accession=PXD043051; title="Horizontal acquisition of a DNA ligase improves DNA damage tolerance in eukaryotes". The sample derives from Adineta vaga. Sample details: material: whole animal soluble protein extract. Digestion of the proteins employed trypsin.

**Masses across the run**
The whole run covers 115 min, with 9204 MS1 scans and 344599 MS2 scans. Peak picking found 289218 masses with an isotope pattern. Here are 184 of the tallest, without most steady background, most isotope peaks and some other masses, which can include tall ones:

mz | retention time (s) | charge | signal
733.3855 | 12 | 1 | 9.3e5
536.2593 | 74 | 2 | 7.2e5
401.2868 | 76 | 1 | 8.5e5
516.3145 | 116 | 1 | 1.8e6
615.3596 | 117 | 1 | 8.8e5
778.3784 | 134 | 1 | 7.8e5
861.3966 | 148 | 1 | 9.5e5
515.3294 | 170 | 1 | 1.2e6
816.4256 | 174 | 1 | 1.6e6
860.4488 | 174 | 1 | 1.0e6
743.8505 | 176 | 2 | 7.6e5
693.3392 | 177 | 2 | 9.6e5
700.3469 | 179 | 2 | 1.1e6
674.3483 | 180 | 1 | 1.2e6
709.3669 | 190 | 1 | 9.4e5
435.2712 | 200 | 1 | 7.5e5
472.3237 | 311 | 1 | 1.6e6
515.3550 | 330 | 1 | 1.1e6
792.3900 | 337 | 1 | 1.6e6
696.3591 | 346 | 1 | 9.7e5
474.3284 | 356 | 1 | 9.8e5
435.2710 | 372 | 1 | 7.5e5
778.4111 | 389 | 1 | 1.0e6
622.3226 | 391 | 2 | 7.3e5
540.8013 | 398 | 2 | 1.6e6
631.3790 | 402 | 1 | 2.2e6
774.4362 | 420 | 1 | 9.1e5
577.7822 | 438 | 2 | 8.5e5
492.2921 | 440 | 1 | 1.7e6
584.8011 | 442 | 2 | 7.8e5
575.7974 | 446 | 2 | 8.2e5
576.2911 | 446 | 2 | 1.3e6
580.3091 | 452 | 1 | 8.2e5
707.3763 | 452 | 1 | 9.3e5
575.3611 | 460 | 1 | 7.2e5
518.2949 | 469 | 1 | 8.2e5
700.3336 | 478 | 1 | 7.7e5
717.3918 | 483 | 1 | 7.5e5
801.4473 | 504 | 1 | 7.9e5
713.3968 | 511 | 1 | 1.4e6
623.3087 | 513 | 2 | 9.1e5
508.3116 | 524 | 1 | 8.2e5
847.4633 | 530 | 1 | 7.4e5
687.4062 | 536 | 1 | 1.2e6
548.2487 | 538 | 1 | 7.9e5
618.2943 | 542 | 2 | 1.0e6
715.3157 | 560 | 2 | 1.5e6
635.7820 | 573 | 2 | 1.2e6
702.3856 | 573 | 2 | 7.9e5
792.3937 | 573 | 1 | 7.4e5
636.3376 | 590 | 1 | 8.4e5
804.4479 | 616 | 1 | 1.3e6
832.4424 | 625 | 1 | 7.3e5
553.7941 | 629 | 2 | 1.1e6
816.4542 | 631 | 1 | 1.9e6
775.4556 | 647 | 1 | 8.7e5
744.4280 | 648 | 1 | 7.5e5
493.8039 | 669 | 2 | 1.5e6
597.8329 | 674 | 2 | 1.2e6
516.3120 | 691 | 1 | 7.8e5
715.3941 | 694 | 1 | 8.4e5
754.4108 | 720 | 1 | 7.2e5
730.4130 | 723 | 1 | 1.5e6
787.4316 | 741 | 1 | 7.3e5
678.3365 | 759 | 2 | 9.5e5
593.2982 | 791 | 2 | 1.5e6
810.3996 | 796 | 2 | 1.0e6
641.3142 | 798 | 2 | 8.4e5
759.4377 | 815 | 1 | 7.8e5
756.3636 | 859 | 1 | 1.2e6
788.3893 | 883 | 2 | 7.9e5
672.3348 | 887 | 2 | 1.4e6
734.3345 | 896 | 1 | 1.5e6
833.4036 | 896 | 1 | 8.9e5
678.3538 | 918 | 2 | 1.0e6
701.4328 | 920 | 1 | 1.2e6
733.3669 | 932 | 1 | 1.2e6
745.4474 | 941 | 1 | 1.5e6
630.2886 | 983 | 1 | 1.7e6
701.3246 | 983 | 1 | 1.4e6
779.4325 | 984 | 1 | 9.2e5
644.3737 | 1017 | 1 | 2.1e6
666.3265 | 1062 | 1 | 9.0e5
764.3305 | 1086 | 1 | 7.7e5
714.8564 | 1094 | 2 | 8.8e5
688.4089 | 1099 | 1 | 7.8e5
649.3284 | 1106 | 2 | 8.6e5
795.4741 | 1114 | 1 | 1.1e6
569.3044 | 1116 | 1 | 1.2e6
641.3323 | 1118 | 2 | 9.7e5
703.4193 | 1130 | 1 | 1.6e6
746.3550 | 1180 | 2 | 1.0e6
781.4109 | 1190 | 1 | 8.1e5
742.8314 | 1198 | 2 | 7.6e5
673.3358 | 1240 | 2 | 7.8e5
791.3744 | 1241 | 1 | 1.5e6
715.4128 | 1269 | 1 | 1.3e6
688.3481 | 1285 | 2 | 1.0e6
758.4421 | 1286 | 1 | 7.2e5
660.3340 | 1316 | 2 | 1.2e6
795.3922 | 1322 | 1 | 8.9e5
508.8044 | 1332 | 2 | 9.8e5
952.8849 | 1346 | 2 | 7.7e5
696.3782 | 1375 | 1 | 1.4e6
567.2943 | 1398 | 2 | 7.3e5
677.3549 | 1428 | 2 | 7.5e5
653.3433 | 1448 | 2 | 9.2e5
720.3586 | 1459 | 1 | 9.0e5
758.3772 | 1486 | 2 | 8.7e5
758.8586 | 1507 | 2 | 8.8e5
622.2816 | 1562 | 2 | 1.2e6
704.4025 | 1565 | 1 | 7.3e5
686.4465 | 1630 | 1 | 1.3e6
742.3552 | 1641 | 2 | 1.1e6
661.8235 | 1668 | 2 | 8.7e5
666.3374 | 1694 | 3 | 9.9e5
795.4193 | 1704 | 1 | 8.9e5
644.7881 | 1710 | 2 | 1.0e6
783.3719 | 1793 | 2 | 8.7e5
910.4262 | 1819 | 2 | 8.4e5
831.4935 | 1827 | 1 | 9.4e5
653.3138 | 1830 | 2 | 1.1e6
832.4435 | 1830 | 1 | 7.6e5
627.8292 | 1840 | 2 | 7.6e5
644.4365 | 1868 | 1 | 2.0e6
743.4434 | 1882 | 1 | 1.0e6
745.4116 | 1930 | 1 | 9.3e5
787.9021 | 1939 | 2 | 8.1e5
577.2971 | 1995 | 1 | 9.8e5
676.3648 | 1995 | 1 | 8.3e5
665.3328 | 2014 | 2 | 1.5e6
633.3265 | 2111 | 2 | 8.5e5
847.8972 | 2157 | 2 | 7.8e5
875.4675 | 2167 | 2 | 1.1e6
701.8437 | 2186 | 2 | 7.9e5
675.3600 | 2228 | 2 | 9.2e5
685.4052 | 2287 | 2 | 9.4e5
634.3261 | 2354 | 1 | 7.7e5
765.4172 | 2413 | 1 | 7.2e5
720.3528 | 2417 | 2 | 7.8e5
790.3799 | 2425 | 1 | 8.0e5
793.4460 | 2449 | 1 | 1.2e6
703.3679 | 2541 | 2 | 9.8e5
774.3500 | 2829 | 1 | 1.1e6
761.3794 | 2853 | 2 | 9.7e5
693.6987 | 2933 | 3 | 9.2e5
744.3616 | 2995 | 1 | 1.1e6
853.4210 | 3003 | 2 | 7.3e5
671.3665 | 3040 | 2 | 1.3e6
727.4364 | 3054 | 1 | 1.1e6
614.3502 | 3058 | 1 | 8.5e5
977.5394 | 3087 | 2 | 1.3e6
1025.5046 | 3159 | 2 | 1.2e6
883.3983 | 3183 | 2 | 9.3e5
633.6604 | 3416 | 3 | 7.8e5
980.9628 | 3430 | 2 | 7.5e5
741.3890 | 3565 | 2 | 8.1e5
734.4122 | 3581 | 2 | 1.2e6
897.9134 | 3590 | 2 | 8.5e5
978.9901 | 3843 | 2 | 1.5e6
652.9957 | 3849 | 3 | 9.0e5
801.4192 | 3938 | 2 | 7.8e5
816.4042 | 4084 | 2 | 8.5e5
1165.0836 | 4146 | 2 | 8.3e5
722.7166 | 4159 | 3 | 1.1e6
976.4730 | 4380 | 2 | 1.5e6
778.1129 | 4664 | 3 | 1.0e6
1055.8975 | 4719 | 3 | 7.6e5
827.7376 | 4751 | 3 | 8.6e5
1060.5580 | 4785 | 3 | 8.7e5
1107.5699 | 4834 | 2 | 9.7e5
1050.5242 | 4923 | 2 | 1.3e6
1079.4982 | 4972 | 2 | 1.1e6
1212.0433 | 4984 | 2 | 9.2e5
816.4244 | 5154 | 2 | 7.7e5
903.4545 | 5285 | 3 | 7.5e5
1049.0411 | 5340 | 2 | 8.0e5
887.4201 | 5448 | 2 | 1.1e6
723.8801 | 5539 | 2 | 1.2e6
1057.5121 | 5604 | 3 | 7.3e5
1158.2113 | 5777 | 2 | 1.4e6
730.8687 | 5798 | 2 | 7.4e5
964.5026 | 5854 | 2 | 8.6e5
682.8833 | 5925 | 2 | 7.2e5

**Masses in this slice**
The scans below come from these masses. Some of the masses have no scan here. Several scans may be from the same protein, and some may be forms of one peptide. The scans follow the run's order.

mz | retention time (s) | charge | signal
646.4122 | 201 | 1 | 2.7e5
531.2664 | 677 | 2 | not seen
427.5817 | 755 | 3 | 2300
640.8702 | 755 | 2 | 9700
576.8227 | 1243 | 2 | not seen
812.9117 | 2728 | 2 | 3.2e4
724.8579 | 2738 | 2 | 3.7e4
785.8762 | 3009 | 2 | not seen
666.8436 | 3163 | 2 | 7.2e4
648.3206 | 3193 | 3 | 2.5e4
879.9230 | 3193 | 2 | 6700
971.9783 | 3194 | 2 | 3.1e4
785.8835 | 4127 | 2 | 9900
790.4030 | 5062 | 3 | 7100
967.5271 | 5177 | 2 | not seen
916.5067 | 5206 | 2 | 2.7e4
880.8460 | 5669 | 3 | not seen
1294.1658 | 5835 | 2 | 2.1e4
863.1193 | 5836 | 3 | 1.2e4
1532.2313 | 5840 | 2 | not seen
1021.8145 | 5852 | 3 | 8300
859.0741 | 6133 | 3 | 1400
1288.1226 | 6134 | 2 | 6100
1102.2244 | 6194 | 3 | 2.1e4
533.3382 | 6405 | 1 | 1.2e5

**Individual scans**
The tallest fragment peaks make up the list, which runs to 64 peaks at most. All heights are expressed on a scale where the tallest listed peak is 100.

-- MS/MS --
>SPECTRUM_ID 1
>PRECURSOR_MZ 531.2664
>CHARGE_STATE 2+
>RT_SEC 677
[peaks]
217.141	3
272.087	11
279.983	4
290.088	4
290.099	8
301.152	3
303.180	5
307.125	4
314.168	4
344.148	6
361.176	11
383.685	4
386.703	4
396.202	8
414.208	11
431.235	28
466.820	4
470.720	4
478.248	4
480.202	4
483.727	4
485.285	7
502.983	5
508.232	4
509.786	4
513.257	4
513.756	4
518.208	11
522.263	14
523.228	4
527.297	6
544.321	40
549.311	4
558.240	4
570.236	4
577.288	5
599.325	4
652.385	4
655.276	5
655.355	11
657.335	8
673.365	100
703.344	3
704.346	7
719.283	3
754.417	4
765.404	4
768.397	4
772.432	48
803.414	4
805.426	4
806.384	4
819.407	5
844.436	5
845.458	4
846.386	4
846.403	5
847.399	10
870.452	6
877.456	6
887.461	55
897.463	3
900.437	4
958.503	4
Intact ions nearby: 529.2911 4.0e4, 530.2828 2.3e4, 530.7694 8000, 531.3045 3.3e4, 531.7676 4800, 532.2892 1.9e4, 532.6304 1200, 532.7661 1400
Marked peaks: y2 (303.180) | y3 (431.235) | y4 (544.321) | y5 (673.365) | y6 (772.432) | y7 (887.461) | b3 (290.099) | b5 (518.208) | y3-17 (414.208) | y4-17 (527.297) | y5-18 (655.355) | y6-18 (754.417) | b3-18 (272.087) | prec-18(2+) (522.263) | internal-DVE (344.148)
What it could be:
#1 SSDVEIQQR (near certain)
From: AP-2 complex subunit alpha (OKA104_LOCUS22132, A0A819F6N9, Adineta steineri)

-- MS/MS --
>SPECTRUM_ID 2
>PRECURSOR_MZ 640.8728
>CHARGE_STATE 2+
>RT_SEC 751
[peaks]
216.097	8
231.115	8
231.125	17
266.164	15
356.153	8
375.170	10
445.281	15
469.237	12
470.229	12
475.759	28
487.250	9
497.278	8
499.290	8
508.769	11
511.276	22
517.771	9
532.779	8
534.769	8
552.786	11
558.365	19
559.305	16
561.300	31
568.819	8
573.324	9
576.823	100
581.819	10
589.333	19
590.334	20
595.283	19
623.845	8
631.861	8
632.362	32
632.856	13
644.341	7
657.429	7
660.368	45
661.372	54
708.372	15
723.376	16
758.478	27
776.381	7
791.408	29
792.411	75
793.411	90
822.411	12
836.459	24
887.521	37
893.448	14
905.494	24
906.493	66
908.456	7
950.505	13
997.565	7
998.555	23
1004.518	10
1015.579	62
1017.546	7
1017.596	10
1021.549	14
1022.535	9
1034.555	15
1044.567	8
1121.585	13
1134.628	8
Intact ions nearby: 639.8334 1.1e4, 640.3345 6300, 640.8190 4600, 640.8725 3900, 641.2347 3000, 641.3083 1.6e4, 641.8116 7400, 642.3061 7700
Marked peaks: y4 (445.281) | y5 (558.365) | y6 (657.429) | y7 (758.478) | y8 (887.521) | y9 (1015.579) | y10(2+) (576.823) | b2 (266.164) | b6 (723.376) | b7 (836.459) | b8 (950.505) | b8(2+) (475.759) | b9 (1021.549) | b9(2+) (511.276) | b10 (1134.628) | y9-18 (997.565) | y9-17 (998.555) | y9-18(2+) (499.290) | b9-17 (1004.518) | b10-17(2+) (559.305) | prec-18(2+) (631.861) | prec-17(2+) (632.362)
What it could be:
#1 KHQETVINALK (near certain)
From: AP-2 complex subunit alpha (OKA104_LOCUS22132, A0A819F6N9, Adineta steineri)
Further peaks fit a co-eluting peptide: SASQLMAEANKK (2+), giving b5 (487.250) | y5 (589.333) | y6 (660.368) | y7 (791.408)

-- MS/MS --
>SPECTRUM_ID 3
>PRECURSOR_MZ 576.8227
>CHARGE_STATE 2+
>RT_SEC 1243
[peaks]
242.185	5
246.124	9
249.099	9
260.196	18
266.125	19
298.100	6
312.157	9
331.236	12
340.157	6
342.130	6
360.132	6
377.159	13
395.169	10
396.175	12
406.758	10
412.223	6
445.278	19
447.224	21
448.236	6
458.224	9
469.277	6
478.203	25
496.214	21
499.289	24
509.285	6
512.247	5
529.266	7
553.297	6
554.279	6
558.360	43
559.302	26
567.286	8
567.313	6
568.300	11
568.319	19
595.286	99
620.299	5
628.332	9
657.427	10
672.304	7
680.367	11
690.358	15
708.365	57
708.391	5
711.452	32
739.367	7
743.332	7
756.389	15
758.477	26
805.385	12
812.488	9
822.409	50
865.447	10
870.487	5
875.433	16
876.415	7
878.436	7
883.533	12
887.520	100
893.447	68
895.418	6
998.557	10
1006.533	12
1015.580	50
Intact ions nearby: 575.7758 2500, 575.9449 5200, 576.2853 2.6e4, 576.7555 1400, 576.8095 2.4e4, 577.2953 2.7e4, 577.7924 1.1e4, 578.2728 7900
Compared with scan 2, the neutral mass is about 128.10 Da lighter. The peaks in common include scan 2's y4, y5, y6, y7, y8 and y9. Moved by the same mass, divided by the ion's charge: scan 2's b6 to 595.286 (b5 here), b7 to 708.365 (b6 here), b8 to 822.409 (b7 here), b9 to 893.447 (b8 here), b9(2+) to 447.224 (b8(2+) here).
Marked peaks: y2 (260.196) | y3 (331.236) | y4 (445.278) | y5 (558.360) | y6 (657.427) | y7 (758.477) | y8 (887.520) | y9 (1015.580) | b2 (266.125) | b3 (395.169) | b4 (496.214) | b5 (595.286) | b6 (708.365) | b7 (822.409) | b8 (893.447) | b8(2+) (447.224) | b9 (1006.533) | y2-18 (242.185) | y8-17 (870.487) | y9-17 (998.557) | y9-18(2+) (499.289) | b2-17 (249.099) | b3-18 (377.159) | b4-18 (478.203) | b6-18 (690.358) | b7-17 (805.385) | b8-18 (875.433) | b8-17 (876.415) | a5 (567.286) | a8 (865.447) | internal-QETV (458.224)
What it could be:
#1 HQETVINALK (near certain)
From: AP-2 complex subunit alpha (OKA104_LOCUS22132, A0A819F6N9, Adineta steineri)

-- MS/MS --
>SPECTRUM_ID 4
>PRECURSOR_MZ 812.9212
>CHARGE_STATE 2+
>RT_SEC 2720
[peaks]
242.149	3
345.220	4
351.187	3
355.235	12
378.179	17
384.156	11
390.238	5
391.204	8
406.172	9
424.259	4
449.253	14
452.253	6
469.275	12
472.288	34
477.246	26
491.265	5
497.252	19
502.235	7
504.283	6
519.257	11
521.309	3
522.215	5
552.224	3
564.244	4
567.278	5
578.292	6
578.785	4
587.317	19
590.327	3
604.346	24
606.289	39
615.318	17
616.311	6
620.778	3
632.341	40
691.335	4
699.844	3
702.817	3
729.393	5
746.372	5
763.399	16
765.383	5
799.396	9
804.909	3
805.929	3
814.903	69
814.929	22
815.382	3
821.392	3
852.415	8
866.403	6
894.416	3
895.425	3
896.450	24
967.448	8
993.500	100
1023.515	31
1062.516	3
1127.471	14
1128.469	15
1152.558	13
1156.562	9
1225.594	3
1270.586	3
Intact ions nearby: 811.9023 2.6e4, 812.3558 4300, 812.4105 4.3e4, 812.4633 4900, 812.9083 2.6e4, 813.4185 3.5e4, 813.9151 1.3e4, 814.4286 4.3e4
Marked peaks: y4 (472.288) | y5 (587.317) | y7 (799.396) | y8 (896.450) | y9 (993.500) | y9(2+) (497.252) | y10 (1156.562) | y10(2+) (578.785) | y12(2+) (699.844) | b3 (355.235) | b4 (469.275) | b5 (632.341) | b6 (729.393) | b4-17 (452.253) | b5-17 (615.318) | a5 (604.346) | internal-LQ (242.149) | internal-QNY (406.172) | internal-LQNY (519.257)
What it could be:
#1 LLQNYPPPDDPSIR (near certain)
From: AP-2 complex subunit alpha (OKA104_LOCUS22132, A0A819F6N9, Adineta steineri)

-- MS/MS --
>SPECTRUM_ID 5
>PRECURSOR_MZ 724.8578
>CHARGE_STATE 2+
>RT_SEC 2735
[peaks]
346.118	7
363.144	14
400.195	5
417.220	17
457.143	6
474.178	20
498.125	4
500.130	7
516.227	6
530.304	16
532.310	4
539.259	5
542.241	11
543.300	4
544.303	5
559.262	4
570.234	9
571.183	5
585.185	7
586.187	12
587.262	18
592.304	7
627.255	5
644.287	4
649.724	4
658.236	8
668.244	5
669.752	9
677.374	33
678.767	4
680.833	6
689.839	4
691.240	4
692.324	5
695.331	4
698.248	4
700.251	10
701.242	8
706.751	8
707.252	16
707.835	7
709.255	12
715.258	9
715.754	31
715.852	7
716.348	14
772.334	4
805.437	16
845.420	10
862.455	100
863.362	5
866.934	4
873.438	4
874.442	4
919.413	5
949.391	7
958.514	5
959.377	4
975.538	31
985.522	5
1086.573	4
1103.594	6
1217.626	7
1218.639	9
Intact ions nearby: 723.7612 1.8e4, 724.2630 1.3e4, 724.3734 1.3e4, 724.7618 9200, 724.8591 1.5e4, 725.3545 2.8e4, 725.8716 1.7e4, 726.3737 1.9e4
Marked peaks: y3 (417.220) | y4 (530.304) | y5 (677.374) | y6 (805.437) | y7 (862.455) | y8 (975.538) | y9 (1103.594) | y10 (1217.626) | b3 (346.118) | b4 (474.178) | b5 (587.262) | b6 (644.287) | b7 (772.334) | b8 (919.413) | y3-17 (400.195) | y7-17 (845.420) | y8-17 (958.514) | y9-17 (1086.573) | y11-17(2+) (680.833) | b4-17 (457.143) | b5-17 (570.234) | b6-17 (627.255) | a5 (559.262) | prec-18(2+) (715.852) | prec-17(2+) (716.348) | internal-C[Carbamidomethyl]NQL (516.227) | y10 iso1 (1218.639)
What it could be:
#1 AC[Carbamidomethyl]NQLGQFLQNR (near certain)
From: AP-2 complex subunit alpha (OKA104_LOCUS22132, A0A819F6N9, Adineta steineri)

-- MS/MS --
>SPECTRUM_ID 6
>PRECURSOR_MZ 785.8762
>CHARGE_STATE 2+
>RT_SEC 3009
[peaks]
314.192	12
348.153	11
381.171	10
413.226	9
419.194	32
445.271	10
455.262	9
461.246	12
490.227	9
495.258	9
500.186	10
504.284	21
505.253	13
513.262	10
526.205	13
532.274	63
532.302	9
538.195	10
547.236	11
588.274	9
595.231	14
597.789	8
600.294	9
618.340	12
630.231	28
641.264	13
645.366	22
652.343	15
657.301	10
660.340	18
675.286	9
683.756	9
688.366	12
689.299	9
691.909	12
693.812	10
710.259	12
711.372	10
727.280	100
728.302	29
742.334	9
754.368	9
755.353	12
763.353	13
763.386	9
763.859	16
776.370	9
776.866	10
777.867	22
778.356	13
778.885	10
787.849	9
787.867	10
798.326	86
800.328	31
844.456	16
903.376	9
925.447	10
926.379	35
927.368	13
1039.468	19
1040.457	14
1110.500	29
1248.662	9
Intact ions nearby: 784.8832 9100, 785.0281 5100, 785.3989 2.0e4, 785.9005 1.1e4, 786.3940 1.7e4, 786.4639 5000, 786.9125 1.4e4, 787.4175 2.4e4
Marked peaks: y5 (630.231) | y6 (727.280) | y7 (798.326) | y8 (926.379) | y9 (1039.468) | y10 (1110.500) | y12(2+) (693.812) | b4 (461.246) | b5 (532.274) | b6 (645.366) | b8 (844.456) | y6-17 (710.259) | y10-17(2+) (547.236) | b3-18 (314.192) | a5 (504.284) | prec-18(2+) (776.866) | internal-AFE (348.153) | internal-AFEA (419.194) | internal-PAC[Carbamidomethyl]HE (595.231)
What it could be:
#1 IAFEALQAPAC[Carbamidomethyl]HEN (near certain)
From: AP-2 complex subunit alpha (OKA104_LOCUS22132, A0A819F6N9, Adineta steineri)

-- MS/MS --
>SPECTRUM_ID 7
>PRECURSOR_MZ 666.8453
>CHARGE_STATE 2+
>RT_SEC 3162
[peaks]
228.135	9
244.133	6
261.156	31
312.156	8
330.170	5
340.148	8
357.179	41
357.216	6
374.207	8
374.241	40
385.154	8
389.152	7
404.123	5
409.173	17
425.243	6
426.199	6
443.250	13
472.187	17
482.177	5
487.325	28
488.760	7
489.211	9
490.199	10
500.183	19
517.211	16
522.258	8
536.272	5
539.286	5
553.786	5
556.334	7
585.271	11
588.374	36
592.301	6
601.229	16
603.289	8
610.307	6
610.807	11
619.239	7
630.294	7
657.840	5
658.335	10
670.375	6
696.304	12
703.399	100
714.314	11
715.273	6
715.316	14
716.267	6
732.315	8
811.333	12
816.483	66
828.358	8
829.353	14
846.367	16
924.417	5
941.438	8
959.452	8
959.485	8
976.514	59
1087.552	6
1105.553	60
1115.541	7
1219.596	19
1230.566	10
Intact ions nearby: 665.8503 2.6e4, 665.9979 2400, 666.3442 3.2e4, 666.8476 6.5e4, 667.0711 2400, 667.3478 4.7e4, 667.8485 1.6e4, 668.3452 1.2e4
Marked peaks: y2 (261.156) | y3 (374.241) | y4 (487.325) | y5 (588.374) | y6 (703.399) | y7 (816.483) | y8 (976.514) | y8(2+) (488.760) | y9 (1105.553) | y10 (1219.596) | y10(2+) (610.307) | b2 (228.135) | b3 (357.179) | b4 (517.211) | b5 (630.294) | b7 (846.367) | b8 (959.452) | y2-17 (244.133) | y3-17 (357.216) | y8-17 (959.485) | y9-18 (1087.552) | b3-17 (340.148) | b4-17 (500.183) | b7-18 (828.358) | b8-18 (941.438) | a4 (489.211) | prec-18(2+) (657.840) | prec-17(2+) (658.335) | internal-C[Carbamidomethyl]LD (389.152) | internal-NEC[Carbamidomethyl] (404.123) | internal-LDTI (443.250) | internal-C[Carbamidomethyl]LDT (490.199)
What it could be:
#1 LNEC[Carbamidomethyl]LDTILNK (near certain)
From: AP-2 complex subunit alpha (OKA104_LOCUS22132, A0A819F6N9, Adineta steineri)

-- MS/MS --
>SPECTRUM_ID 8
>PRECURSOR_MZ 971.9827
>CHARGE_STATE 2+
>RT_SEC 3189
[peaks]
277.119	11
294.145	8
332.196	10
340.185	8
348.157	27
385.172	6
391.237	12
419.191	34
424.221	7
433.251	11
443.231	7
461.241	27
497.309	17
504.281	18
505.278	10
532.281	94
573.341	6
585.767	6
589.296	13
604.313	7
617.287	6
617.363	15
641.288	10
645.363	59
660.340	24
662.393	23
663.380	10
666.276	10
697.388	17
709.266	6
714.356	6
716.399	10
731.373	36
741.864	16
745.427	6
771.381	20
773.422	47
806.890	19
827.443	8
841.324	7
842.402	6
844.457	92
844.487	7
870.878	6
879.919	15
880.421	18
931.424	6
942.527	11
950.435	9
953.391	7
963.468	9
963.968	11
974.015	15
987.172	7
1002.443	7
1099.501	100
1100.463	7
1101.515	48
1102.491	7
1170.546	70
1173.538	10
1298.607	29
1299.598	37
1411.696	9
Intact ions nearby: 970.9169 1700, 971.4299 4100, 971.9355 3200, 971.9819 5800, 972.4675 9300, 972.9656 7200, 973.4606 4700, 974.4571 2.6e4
Relative to scan 6, this peptide measures about 372.21 Da heavier. Recurring here: scan 6's b4, b5, b6 and b8. Shifted by that mass: scan 6's y5 to 1002.443 (y8 here), y6 to 1099.501 (y9 here), y7 to 1170.546 (y10 here), y8 to 1298.607 (y11 here), y9 to 1411.696 (y12 here).
Marked peaks: y3 (391.237) | y4 (505.278) | y6 (771.381) | y7 (931.424) | y8 (1002.443) | y9 (1099.501) | y10 (1170.546) | y10(2+) (585.767) | y11 (1298.607) | y12 (1411.696) | y13(2+) (741.864) | y15(2+) (879.919) | b3 (332.196) | b4 (461.241) | b5 (532.281) | b6 (645.363) | b7 (773.422) | b8 (844.457) | y5-17 (617.287) | y11-17(2+) (641.288) | b4-18 (443.231) | b8-17 (827.443) | a5 (504.281) | a6 (617.363) | a7 (745.427) | prec-17(2+) (963.468) | internal-FE (277.119) | internal-AFE (348.157) | internal-AFEA (419.191) | y15(2+) iso1 (880.421) | prec-17(2+) iso1 (963.968)
What it could be:
#1 IAFEALQAPAC[Carbamidomethyl]HENMIK (near certain)
From: AP-2 complex subunit alpha (OKA104_LOCUS22132, A0A819F6N9, Adineta steineri)

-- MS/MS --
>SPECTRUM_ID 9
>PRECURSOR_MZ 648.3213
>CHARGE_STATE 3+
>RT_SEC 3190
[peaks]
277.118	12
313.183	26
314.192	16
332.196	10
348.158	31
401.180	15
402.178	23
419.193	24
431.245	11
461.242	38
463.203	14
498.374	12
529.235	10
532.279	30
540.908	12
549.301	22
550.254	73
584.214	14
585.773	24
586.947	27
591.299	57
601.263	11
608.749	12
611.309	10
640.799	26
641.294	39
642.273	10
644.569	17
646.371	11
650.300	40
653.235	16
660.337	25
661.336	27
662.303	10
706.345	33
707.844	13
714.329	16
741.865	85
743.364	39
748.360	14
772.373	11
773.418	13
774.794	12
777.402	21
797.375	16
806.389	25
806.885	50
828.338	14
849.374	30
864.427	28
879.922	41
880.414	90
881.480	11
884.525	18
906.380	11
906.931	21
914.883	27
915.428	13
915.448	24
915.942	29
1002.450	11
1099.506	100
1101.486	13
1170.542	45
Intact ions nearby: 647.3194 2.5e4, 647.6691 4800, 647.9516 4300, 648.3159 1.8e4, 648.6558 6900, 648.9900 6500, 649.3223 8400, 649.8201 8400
The same neutral mass as scan 8, in a different charge state and at about the same time. Shared peaks include scan 8's b5, b7, y8, y9, y10, y10(2+), y13(2+) and y15(2+).
Marked peaks: y8 (1002.450) | y9 (1099.506) | y9(2+) (550.254) | y10 (1170.542) | y10(2+) (585.773) | y12(2+) (706.345) | y13(2+) (741.865) | y14(2+) (806.389) | y15(2+) (879.922) | y15(3+) (586.947) | y16(2+) (915.428) | b3 (332.196) | b4 (461.242) | b5 (532.279) | b7 (773.418) | y11-18(2+) (640.799) | y11-17(2+) (641.294) | y14-18(2+) (797.375) | y16-17(2+) (906.931) | b3-18 (314.192) | internal-FE (277.118) | internal-AFE (348.158) | internal-AFEA (419.193)
What it could be:
#1 IAFEALQAPAC[Carbamidomethyl]HENMIK (near certain)
From: AP-2 complex subunit alpha (OKA104_LOCUS22132, A0A819F6N9, Adineta steineri)
Further peaks fit a co-eluting peptide: LMEMHGESYSSVTVDEK (3+), giving y5 (591.299) | b5 (642.273) | y7 (777.402) | b7 (828.338) | y8 (864.427)

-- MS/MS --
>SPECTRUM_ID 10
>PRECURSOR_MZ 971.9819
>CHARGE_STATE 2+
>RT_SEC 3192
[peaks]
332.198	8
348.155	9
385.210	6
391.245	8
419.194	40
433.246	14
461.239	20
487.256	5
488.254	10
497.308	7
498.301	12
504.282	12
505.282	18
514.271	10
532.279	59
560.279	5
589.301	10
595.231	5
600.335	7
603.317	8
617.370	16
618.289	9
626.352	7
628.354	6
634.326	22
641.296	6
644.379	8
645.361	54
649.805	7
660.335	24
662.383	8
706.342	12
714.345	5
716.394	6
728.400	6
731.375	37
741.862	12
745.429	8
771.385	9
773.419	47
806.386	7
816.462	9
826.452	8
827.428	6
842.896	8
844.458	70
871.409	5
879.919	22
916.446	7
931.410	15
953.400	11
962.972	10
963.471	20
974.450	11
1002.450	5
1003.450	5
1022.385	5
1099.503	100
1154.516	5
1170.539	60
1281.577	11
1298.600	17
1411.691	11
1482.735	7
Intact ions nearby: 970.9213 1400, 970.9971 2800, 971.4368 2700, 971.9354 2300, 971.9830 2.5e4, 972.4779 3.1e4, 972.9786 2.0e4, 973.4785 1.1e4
Same precursor as scan 8 and at about the same time. Recurring here: that scan's y7, y8, y9, y10, y11, y12, y13(2+) and y15(2+).
Marked peaks: y4 (505.282) | y5 (634.326) | y6 (771.385) | y7 (931.410) | y8 (1002.450) | y9 (1099.503) | y10 (1170.539) | y11 (1298.600) | y11(2+) (649.805) | y12 (1411.691) | y12(2+) (706.342) | y13 (1482.735) | y13(2+) (741.862) | y14(2+) (806.386) | y15(2+) (879.919) | b3 (332.198) | b4 (461.239) | b5 (532.279) | b6 (645.361) | b7 (773.419) | b8 (844.458) | y4-17 (488.254) | y11-17 (1281.577) | y11-17(2+) (641.296) | y15-17(2+) (871.409) | b5-18 (514.271) | b8-18 (826.452) | b8-17 (827.428) | a4 (433.246) | a5 (504.282) | a6 (617.370) | a7 (745.429) | a8 (816.462) | prec-18(2+) (962.972) | prec-17(2+) (963.471) | internal-AFE (348.155) | internal-AFEA (419.194) | internal-PAC[Carbamidomethyl]HE (595.231) | y8 iso1 (1003.450)
What it could be:
#1 IAFEALQAPAC[Carbamidomethyl]HENMIK (near certain)
From: AP-2 complex subunit alpha (OKA104_LOCUS22132, A0A819F6N9, Adineta steineri)

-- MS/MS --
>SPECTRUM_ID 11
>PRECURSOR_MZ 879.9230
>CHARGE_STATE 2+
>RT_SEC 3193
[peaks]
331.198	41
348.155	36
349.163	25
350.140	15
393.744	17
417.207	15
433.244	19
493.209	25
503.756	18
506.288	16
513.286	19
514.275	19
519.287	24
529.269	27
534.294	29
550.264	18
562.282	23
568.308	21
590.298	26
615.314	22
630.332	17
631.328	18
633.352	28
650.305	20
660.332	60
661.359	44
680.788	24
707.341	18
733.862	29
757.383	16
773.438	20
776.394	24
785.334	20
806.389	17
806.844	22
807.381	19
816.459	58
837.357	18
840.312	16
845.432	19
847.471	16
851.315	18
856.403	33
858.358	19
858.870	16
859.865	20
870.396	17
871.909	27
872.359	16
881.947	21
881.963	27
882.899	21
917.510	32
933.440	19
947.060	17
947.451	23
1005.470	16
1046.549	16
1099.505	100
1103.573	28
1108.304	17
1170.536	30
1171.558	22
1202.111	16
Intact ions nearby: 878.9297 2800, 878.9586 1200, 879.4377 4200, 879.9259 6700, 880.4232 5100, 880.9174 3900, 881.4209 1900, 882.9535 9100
Marked peaks: y9 (1099.505) | y9(2+) (550.264) | y10 (1170.536) | y14(2+) (806.389) | b3 (348.155) | b6 (660.332) | b7 (757.383) | y8-17(2+) (493.209)
What it could be:
#1 FEALQAPAC[Carbamidomethyl]HENMIK (long shot)
From: AP-2 complex subunit alpha (OKA104_LOCUS22132, A0A819F6N9, Adineta steineri), if the peptide is right

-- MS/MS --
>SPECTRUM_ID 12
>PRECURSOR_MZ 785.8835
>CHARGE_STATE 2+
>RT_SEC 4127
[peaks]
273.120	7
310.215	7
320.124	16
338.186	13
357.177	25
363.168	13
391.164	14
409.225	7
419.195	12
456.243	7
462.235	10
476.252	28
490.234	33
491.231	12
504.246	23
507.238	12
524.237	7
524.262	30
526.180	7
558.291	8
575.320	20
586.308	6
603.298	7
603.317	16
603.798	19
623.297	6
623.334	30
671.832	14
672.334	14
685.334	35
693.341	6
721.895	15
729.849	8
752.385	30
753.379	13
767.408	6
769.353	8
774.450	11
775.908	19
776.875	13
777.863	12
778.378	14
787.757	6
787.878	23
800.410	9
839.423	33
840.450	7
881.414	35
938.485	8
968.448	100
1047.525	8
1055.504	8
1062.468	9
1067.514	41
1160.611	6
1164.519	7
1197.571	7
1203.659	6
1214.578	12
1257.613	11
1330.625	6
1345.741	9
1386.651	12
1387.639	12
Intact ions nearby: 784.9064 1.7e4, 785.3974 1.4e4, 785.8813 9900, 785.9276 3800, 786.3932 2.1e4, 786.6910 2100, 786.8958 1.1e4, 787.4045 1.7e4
Marked peaks: y2 (338.186) | y3 (524.262) | y4 (623.334) | y5 (752.385) | y6 (881.414) | y7 (968.448) | y8 (1067.514) | y9 (1214.578) | y11 (1386.651) | b4 (357.177) | b5 (504.246) | b6 (603.317) | y3-17 (507.238) | y9-17 (1197.571) | b7-18 (672.334) | a5 (476.252) | a6 (575.320) | prec-18(2+) (776.875) | internal-GDF (320.124) | internal-AGDF (391.164) | internal-GDFV (419.195)
What it could be:
#1 IAGDFVSEEVWYR (near certain)
From: AP-2 complex subunit alpha (OKA104_LOCUS22132, A0A819F6N9, Adineta steineri)

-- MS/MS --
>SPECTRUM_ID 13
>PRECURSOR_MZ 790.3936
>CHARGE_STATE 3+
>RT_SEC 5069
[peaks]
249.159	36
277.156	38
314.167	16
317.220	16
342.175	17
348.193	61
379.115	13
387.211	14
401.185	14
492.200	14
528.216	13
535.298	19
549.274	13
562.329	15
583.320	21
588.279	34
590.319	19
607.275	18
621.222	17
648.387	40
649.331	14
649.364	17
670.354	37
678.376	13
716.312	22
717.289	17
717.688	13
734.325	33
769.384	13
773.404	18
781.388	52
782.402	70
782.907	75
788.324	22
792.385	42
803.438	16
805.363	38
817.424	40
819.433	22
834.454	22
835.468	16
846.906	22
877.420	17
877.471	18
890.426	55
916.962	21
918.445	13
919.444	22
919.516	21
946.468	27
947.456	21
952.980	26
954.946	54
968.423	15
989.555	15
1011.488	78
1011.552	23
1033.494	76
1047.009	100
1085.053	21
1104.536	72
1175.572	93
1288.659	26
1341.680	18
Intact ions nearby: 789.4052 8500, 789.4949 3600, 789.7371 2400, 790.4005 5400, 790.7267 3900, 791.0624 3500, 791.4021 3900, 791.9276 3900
Marked peaks: y3 (317.220) | y5 (583.320) | y6 (670.354) | y7 (817.424) | y8 (946.468) | y9 (1033.494) | y10 (1104.536) | y11 (1175.572) | y12 (1288.659) | y14(2+) (781.388) | y15(2+) (846.906) | y16(2+) (890.426) | y17(2+) (954.946) | y18(2+) (1011.488) | y19(2+) (1047.009) | b2 (277.156) | b3 (348.193) | b5 (590.319) | b8 (968.423) | a2 (249.159) | a5 (562.329)
What it could be:
#1 YLALESMC[Carbamidomethyl]LLAASEFSHEAVK (near certain)
From: AP-2 complex subunit alpha (OKA104_LOCUS22132, A0A819F6N9, Adineta steineri)

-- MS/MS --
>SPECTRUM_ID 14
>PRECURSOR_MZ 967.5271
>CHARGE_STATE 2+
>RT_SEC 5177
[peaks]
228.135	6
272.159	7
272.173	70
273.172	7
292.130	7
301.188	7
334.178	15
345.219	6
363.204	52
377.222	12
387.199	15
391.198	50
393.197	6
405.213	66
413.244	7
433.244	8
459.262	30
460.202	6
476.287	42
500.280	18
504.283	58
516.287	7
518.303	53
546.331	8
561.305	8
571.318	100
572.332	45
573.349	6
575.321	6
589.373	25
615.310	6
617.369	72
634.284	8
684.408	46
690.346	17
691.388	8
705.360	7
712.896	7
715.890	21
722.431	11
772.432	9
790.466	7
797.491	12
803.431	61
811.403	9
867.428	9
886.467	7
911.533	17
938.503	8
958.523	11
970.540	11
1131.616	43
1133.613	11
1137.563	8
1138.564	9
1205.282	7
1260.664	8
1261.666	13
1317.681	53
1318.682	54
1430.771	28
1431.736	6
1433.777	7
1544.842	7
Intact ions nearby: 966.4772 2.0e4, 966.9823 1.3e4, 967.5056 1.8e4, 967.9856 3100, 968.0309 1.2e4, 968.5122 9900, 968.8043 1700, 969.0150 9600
Marked peaks: y2 (272.173) | y3 (387.199) | y4 (500.280) | y5 (571.318) | y6 (684.408) | y7 (797.491) | y8 (911.533) | y10 (1131.616) | y11 (1260.664) | y12 (1317.681) | y13 (1430.771) | y13(2+) (715.890) | y14(2+) (772.432) | b3 (228.135) | b4 (391.198) | b5 (504.283) | b6 (617.369) | b8 (803.431) | b11 (1137.563) | a4 (363.204) | a5 (476.287) | a6 (589.373) | prec-18(2+) (958.523) | internal-AGY (292.130) | internal-GYI (334.178) | internal-AGYI (405.213) | b11 iso1 (1138.564) | y12 iso1 (1318.682)
What it could be:
#1 VAGYILGEYGNLIALDPR (near certain)
From: AP-2 complex subunit alpha (OKA104_LOCUS22132, A0A819F6N9, Adineta steineri)

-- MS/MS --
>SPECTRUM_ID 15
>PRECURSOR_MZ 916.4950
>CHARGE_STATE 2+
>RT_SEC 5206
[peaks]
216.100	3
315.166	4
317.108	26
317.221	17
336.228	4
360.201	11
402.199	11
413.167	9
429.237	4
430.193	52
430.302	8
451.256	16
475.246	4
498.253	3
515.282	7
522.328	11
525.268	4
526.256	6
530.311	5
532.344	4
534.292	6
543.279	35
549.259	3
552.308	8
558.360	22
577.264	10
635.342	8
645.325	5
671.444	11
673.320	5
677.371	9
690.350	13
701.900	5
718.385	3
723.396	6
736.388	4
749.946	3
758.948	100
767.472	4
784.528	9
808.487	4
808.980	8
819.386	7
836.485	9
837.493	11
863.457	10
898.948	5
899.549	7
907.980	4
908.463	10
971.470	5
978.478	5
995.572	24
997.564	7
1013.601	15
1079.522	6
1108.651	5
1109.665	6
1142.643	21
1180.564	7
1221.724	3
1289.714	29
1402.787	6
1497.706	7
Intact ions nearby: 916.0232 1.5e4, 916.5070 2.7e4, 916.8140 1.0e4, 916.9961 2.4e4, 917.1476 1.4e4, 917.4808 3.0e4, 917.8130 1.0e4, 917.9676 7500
Marked peaks: y3 (317.221) | y4 (430.302) | y5 (558.360) | y6 (671.444) | y7 (784.528) | y8 (899.549) | y9 (1013.601) | y10 (1142.643) | y11 (1289.714) | y12 (1402.787) | y12(2+) (701.900) | b3 (317.108) | b4 (430.193) | b5 (543.279) | b6 (690.350) | b7 (819.386) | b4-17 (413.167) | b5-18 (525.268) | b5-17 (526.256) | b6-17 (673.320) | a4 (402.199) | a5 (515.282) | prec-17(2+) (907.980) | internal-SDII (429.237)
What it could be:
#1 NSDIIFENDILQIGIK (long shot)
#2 NSDILFENDLIQIGIK (long shot)
#3 NSDIIFENDIIQIGIK (long shot)
From: AP-2 complex subunit alpha (OKA104_LOCUS22132, A0A819F6N9, Adineta steineri)

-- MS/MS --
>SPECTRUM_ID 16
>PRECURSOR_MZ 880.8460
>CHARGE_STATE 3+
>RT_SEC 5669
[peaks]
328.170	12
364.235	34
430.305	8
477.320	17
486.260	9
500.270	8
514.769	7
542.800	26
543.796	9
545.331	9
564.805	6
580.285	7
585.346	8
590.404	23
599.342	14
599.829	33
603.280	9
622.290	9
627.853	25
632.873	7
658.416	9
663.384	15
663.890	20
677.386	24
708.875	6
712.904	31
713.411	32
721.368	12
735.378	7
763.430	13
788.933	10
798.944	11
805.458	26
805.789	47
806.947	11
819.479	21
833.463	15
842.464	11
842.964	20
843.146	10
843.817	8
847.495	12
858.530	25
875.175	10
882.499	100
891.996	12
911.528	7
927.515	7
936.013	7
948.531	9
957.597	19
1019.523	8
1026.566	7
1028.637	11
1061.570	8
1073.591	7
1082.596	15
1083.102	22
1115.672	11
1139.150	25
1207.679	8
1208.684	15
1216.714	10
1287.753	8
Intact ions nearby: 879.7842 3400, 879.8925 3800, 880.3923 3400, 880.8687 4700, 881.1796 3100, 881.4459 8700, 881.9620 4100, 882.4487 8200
Marked peaks: none made
What it could be: unidentified

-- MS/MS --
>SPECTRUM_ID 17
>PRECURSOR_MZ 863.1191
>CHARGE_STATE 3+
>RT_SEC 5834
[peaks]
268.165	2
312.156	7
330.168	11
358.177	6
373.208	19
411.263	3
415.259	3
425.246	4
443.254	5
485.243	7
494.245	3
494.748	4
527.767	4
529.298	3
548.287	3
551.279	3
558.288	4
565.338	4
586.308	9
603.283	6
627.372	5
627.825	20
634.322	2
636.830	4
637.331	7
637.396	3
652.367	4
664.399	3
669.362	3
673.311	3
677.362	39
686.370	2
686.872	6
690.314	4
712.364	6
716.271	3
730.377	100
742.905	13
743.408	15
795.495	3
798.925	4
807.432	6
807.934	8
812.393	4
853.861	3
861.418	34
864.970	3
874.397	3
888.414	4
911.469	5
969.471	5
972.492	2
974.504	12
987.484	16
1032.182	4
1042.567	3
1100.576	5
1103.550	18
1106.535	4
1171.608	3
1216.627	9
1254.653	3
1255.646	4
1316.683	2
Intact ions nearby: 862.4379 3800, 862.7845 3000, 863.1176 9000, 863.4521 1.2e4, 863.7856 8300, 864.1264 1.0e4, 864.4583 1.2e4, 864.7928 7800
Marked peaks: y3 (373.208) | y6 (730.377) | y7 (861.418) | y8 (974.504) | y9 (1103.550) | y10 (1216.627) | b3 (330.168) | b4 (443.254) | b5 (603.283) | b6 (690.314) | b8 (888.414) | b9 (987.484) | b10 (1100.576) | b11 (1171.608) | y6-18 (712.364) | b3-18 (312.156) | b4-18 (425.246) | b9-18 (969.471) | b12-18 (1254.653) | a4 (415.259) | internal-PPY (358.177) | internal-PTVL (411.263) | b12-18 iso1 (1255.646)
What it could be:
#1 LSEIC[Carbamidomethyl]SPTVLATVLEIMPPYPEK (near certain)
From: AP-2 complex subunit alpha (OKA104_LOCUS22132, A0A819F6N9, Adineta steineri)

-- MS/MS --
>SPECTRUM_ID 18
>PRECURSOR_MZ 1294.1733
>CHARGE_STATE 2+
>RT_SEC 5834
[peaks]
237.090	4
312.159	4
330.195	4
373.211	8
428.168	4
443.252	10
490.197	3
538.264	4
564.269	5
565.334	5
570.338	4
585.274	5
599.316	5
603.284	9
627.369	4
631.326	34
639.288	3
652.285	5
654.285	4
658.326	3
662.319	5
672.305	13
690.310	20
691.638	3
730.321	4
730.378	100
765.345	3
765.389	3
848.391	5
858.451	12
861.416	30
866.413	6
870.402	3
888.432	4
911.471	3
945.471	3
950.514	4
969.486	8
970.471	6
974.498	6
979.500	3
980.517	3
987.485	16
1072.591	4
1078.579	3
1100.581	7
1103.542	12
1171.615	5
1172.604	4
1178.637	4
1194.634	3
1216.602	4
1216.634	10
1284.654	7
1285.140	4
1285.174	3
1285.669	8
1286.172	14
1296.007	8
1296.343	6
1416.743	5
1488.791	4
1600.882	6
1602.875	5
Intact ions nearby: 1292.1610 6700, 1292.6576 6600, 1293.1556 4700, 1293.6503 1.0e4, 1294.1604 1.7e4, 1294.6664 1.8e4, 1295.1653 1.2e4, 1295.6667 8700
The same neutral mass as scan 17, in a different charge state and at about the same time. Recurring here: scan 17's b10, b11, y3, y6, y7, y8, y9 and y10.
Marked peaks: y3 (373.211) | y6 (730.378) | y7 (861.416) | y8 (974.498) | y9 (1103.542) | y10 (1216.634) | y12 (1416.743) | y14 (1600.882) | b4 (443.252) | b5 (603.284) | b6 (690.310) | b9 (987.485) | b10 (1100.581) | b11 (1171.615) | b3-18 (312.159) | b5-18 (585.274) | b6-18 (672.305) | b8-18 (870.402) | b9-18 (969.486) | a6 (662.319) | prec-18(2+) (1285.174) | prec-17(2+) (1285.669) | internal-SEIC[Carbamidomethyl] (490.197) | prec-17(2+) iso1 (1286.172)
What it could be:
#1 LSEIC[Carbamidomethyl]SPTVLATVLEIMPPYPEK (near certain)
From: AP-2 complex subunit alpha (OKA104_LOCUS22132, A0A819F6N9, Adineta steineri)

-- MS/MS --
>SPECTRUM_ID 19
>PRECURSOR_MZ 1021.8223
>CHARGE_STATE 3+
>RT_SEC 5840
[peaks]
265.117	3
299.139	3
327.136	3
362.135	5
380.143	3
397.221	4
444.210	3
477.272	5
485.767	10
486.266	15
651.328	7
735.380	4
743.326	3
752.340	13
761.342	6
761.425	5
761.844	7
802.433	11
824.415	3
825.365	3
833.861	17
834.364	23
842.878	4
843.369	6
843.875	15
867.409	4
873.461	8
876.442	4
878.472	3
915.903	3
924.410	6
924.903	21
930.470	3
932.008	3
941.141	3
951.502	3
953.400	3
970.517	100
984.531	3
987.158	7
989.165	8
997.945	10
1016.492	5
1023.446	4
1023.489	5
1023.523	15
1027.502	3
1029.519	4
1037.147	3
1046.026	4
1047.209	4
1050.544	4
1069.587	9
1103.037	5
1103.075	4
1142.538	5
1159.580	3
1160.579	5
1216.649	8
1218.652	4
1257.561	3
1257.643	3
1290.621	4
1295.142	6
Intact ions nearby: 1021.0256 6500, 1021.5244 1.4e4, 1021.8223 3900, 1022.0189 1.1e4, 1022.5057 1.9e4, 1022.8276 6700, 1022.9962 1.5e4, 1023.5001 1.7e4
Marked peaks: y6 (802.433) | y7 (873.461) | y8 (970.517) | y8(2+) (485.767) | y9 (1069.587) | y10 (1216.649) | b6 (651.328) | b8 (867.409) | b10 (1142.538) | b11 (1257.561) | y16-18(2+) (1016.492) | internal-YTD-18 (362.135) | internal-YTD (380.143) | internal-PWL (397.221)
What it could be:
#1 IVTSSYTDFQDYTYYFVPAPWLC[Carbamidomethyl]VK (very likely)
From: AP-2 complex subunit alpha (OKA104_LOCUS22132, A0A819F6N9, Adineta steineri)

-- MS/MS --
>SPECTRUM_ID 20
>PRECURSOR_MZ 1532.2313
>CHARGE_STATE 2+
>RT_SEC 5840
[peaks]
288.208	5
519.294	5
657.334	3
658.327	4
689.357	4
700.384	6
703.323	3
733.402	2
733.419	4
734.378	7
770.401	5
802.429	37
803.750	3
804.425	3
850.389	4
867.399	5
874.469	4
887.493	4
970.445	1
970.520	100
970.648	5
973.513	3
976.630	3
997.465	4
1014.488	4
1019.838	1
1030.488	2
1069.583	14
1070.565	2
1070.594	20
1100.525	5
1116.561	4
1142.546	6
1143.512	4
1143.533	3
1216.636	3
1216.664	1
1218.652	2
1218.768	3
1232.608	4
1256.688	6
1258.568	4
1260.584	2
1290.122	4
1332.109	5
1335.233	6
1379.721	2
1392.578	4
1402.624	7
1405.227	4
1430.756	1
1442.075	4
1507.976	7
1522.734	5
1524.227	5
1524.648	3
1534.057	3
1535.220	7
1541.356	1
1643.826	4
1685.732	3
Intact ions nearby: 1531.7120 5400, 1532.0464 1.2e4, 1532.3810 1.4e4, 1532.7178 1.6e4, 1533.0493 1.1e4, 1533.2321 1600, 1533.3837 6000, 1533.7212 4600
Same neutral mass as scan 19, in a different charge state and at about the same time. The peaks in common include scan 19's b8, b10, y6, y8, y9 and y10.
Marked peaks: y4 (519.294) | y6 (802.429) | y8 (970.520) | y9 (1069.583) | y10 (1216.664) | y11 (1379.721) | y13 (1643.826) | y21(2+) (1332.109) | b8 (867.399) | b9 (1014.488) | b10 (1142.546) | b7-18 (734.378) | b12-18 (1402.624)
What it could be:
#1 IVTSSYTDFQDYTYYFVPAPWLC[Carbamidomethyl]VK (very likely)
From: AP-2 complex subunit alpha (OKA104_LOCUS22132, A0A819F6N9, Adineta steineri)

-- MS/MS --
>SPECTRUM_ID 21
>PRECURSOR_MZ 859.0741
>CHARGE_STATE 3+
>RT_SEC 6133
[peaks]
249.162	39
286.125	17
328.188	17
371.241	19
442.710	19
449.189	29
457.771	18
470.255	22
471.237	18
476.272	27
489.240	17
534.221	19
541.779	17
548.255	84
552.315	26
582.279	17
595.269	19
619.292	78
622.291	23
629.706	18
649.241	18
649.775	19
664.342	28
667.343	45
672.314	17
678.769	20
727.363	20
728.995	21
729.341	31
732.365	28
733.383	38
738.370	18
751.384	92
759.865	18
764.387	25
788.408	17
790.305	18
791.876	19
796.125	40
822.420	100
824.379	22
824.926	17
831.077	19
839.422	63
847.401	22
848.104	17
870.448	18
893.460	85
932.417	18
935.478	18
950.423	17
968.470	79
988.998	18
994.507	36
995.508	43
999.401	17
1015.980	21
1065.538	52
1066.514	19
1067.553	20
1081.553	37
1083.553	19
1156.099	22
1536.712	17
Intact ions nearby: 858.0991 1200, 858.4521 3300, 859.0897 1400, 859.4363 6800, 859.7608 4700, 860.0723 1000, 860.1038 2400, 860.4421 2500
Marked peaks: y4 (552.315) | y5 (667.343) | y7 (839.422) | y8 (968.470) | y9 (1081.553) | b7 (729.341) | y3-18 (371.241)
What it could be:
#1 SNAEDIVQEMLTYLETADYTIR (very likely)
From: AP-2 complex subunit alpha (OKA104_LOCUS22132, A0A819F6N9, Adineta steineri)

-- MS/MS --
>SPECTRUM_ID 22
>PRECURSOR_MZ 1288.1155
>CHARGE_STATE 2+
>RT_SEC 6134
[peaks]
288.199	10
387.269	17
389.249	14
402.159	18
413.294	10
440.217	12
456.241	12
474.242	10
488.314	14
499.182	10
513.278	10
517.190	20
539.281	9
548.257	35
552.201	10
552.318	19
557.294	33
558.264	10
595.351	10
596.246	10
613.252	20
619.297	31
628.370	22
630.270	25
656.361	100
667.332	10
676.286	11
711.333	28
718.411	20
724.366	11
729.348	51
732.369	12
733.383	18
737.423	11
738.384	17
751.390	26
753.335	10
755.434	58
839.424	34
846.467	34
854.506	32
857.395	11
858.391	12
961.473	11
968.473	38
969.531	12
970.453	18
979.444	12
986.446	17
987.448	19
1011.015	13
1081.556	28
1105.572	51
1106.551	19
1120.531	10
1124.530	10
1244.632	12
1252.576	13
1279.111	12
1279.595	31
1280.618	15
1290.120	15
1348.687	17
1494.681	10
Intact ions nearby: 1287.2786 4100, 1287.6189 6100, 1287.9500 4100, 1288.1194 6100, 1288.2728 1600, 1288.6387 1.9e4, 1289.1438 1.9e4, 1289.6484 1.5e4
Same neutral mass as scan 21, at another charge and at about the same time. Shared peaks include that scan's b7, y4, y5, y7, y8 and y9.
Marked peaks: y2 (288.199) | y3 (389.249) | y4 (552.318) | y5 (667.332) | y6 (738.384) | y7 (839.424) | y8 (968.473) | y9 (1081.556) | y10 (1244.632) | b4 (402.159) | b5 (517.190) | b6 (630.270) | b7 (729.348) | b8 (857.395) | b9 (986.446) | b13 (1494.681) | b5-18 (499.182) | b6-17 (613.252) | b7-18 (711.333) | prec-18(2+) (1279.111) | prec-17(2+) (1279.595) | b8 iso1 (858.391) | b9 iso1 (987.448)
What it could be:
#1 SNAEDIVQEMLTYLETADYTIR (near certain)
From: AP-2 complex subunit alpha (OKA104_LOCUS22132, A0A819F6N9, Adineta steineri)

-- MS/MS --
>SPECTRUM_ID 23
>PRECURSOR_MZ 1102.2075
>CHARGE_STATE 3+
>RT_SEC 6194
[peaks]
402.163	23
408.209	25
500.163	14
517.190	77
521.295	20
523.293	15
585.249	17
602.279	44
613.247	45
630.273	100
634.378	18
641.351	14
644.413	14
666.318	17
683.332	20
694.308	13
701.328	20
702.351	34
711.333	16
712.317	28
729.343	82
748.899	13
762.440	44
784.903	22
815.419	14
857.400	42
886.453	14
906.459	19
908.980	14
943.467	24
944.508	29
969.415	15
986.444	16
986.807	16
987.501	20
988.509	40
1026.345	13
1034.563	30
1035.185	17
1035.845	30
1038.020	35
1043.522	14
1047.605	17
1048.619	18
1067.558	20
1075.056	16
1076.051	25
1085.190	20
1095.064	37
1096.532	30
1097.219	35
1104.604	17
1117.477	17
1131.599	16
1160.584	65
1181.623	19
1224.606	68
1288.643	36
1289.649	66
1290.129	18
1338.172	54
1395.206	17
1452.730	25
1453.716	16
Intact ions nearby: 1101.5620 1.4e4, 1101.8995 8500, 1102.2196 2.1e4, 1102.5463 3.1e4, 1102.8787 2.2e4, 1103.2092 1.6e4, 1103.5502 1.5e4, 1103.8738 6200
Compared with scan 22, the neutral mass is about 729.38 Da heavier. Shared peaks include scan 22's b4, b5, b6, b7, b8 and b9.
Marked peaks: y10(2+) (641.351) | y13(2+) (784.903) | y16(2+) (987.501) | y17(2+) (1038.020) | y20(2+) (1224.606) | y21(2+) (1288.643) | y22(2+) (1338.172) | y26(3+) (1035.185) | b4 (402.163) | b5 (517.190) | b6 (630.273) | b7 (729.343) | b8 (857.400) | b9 (986.444) | b10 (1117.477) | b5-17 (500.163) | b6-17 (613.247) | b7-18 (711.333) | b7-17 (712.317) | b9-17 (969.415) | a6 (602.279) | prec-17(3+) (1096.532)
What it could be:
#1 SNAEDIVQEMLTYLETADYTIREEMVLK (very likely)
From: AP-2 complex subunit alpha (OKA104_LOCUS22132, A0A819F6N9, Adineta steineri)
Further peaks fit a co-eluting peptide: EIEDTILEVLSSSAGNLLENETAIQILSSSK (3+), giving y4 (408.209) | y5 (521.295) | y6 (634.378) | y7 (762.440) | b8 (943.467) | y10 (1047.605)

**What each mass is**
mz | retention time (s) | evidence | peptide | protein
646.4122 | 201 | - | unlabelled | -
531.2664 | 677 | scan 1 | SSDVEIQQR | AP-2 complex subunit alpha (A0A819F6N9)
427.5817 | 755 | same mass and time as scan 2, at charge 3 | KHQETVINALK | AP-2 complex subunit alpha (A0A819F6N9)
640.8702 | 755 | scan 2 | KHQETVINALK | AP-2 complex subunit alpha (A0A819F6N9)
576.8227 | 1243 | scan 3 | HQETVINALK | AP-2 complex subunit alpha (A0A819F6N9)
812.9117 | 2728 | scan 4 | LLQNYPPPDDPSIR | AP-2 complex subunit alpha (A0A819F6N9)
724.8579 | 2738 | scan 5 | AC[Carbamidomethyl]NQLGQFLQNR | AP-2 complex subunit alpha (A0A819F6N9)
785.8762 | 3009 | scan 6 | IAFEALQAPAC[Carbamidomethyl]HEN | AP-2 complex subunit alpha (A0A819F6N9)
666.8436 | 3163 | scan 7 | LNEC[Carbamidomethyl]LDTILNK | AP-2 complex subunit alpha (A0A819F6N9)
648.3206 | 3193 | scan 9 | IAFEALQAPAC[Carbamidomethyl]HENMIK | AP-2 complex subunit alpha (A0A819F6N9)
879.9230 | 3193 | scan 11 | FEALQAPAC[Carbamidomethyl]HENMIK (only a guess) | AP-2 complex subunit alpha (A0A819F6N9), if the peptide is right
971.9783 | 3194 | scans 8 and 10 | IAFEALQAPAC[Carbamidomethyl]HENMIK | AP-2 complex subunit alpha (A0A819F6N9)
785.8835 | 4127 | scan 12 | IAGDFVSEEVWYR | AP-2 complex subunit alpha (A0A819F6N9)
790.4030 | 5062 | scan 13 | YLALESMC[Carbamidomethyl]LLAASEFSHEAVK | AP-2 complex subunit alpha (A0A819F6N9)
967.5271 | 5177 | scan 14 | VAGYILGEYGNLIALDPR | AP-2 complex subunit alpha (A0A819F6N9)
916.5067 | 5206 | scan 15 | NSDIIFENDILQIGIK (I or L uncertain) | AP-2 complex subunit alpha (A0A819F6N9)
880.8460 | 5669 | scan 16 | unlabelled | -
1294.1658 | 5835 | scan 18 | LSEIC[Carbamidomethyl]SPTVLATVLEIMPPYPEK | AP-2 complex subunit alpha (A0A819F6N9)
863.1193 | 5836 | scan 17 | LSEIC[Carbamidomethyl]SPTVLATVLEIMPPYPEK | AP-2 complex subunit alpha (A0A819F6N9)
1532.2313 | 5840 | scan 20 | IVTSSYTDFQDYTYYFVPAPWLC[Carbamidomethyl]VK | AP-2 complex subunit alpha (A0A819F6N9)
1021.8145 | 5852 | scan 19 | IVTSSYTDFQDYTYYFVPAPWLC[Carbamidomethyl]VK | AP-2 complex subunit alpha (A0A819F6N9)
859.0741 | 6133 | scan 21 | SNAEDIVQEMLTYLETADYTIR | AP-2 complex subunit alpha (A0A819F6N9)
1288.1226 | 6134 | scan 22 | SNAEDIVQEMLTYLETADYTIR | AP-2 complex subunit alpha (A0A819F6N9)
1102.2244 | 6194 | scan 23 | SNAEDIVQEMLTYLETADYTIREEMVLK | AP-2 complex subunit alpha (A0A819F6N9)
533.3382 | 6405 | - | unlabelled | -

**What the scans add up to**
- Scans 1, 2, 3, 4, 5, 6, 7, 8, 9, 10, 12, 13, 14, 15, 17, 18, 19, 20, 21, 22 and 23: 16 peptides of AP-2 complex subunit alpha (OKA104_LOCUS22132, A0A819F6N9, Adineta steineri). These scans cover residues 236-260, 264-277, 280-290, 330-341, 347-378, 400-427, 452-464, 482-516, 571-579, 586-608 and 706-721 of its 932 residues. Scan 11 may belong here too.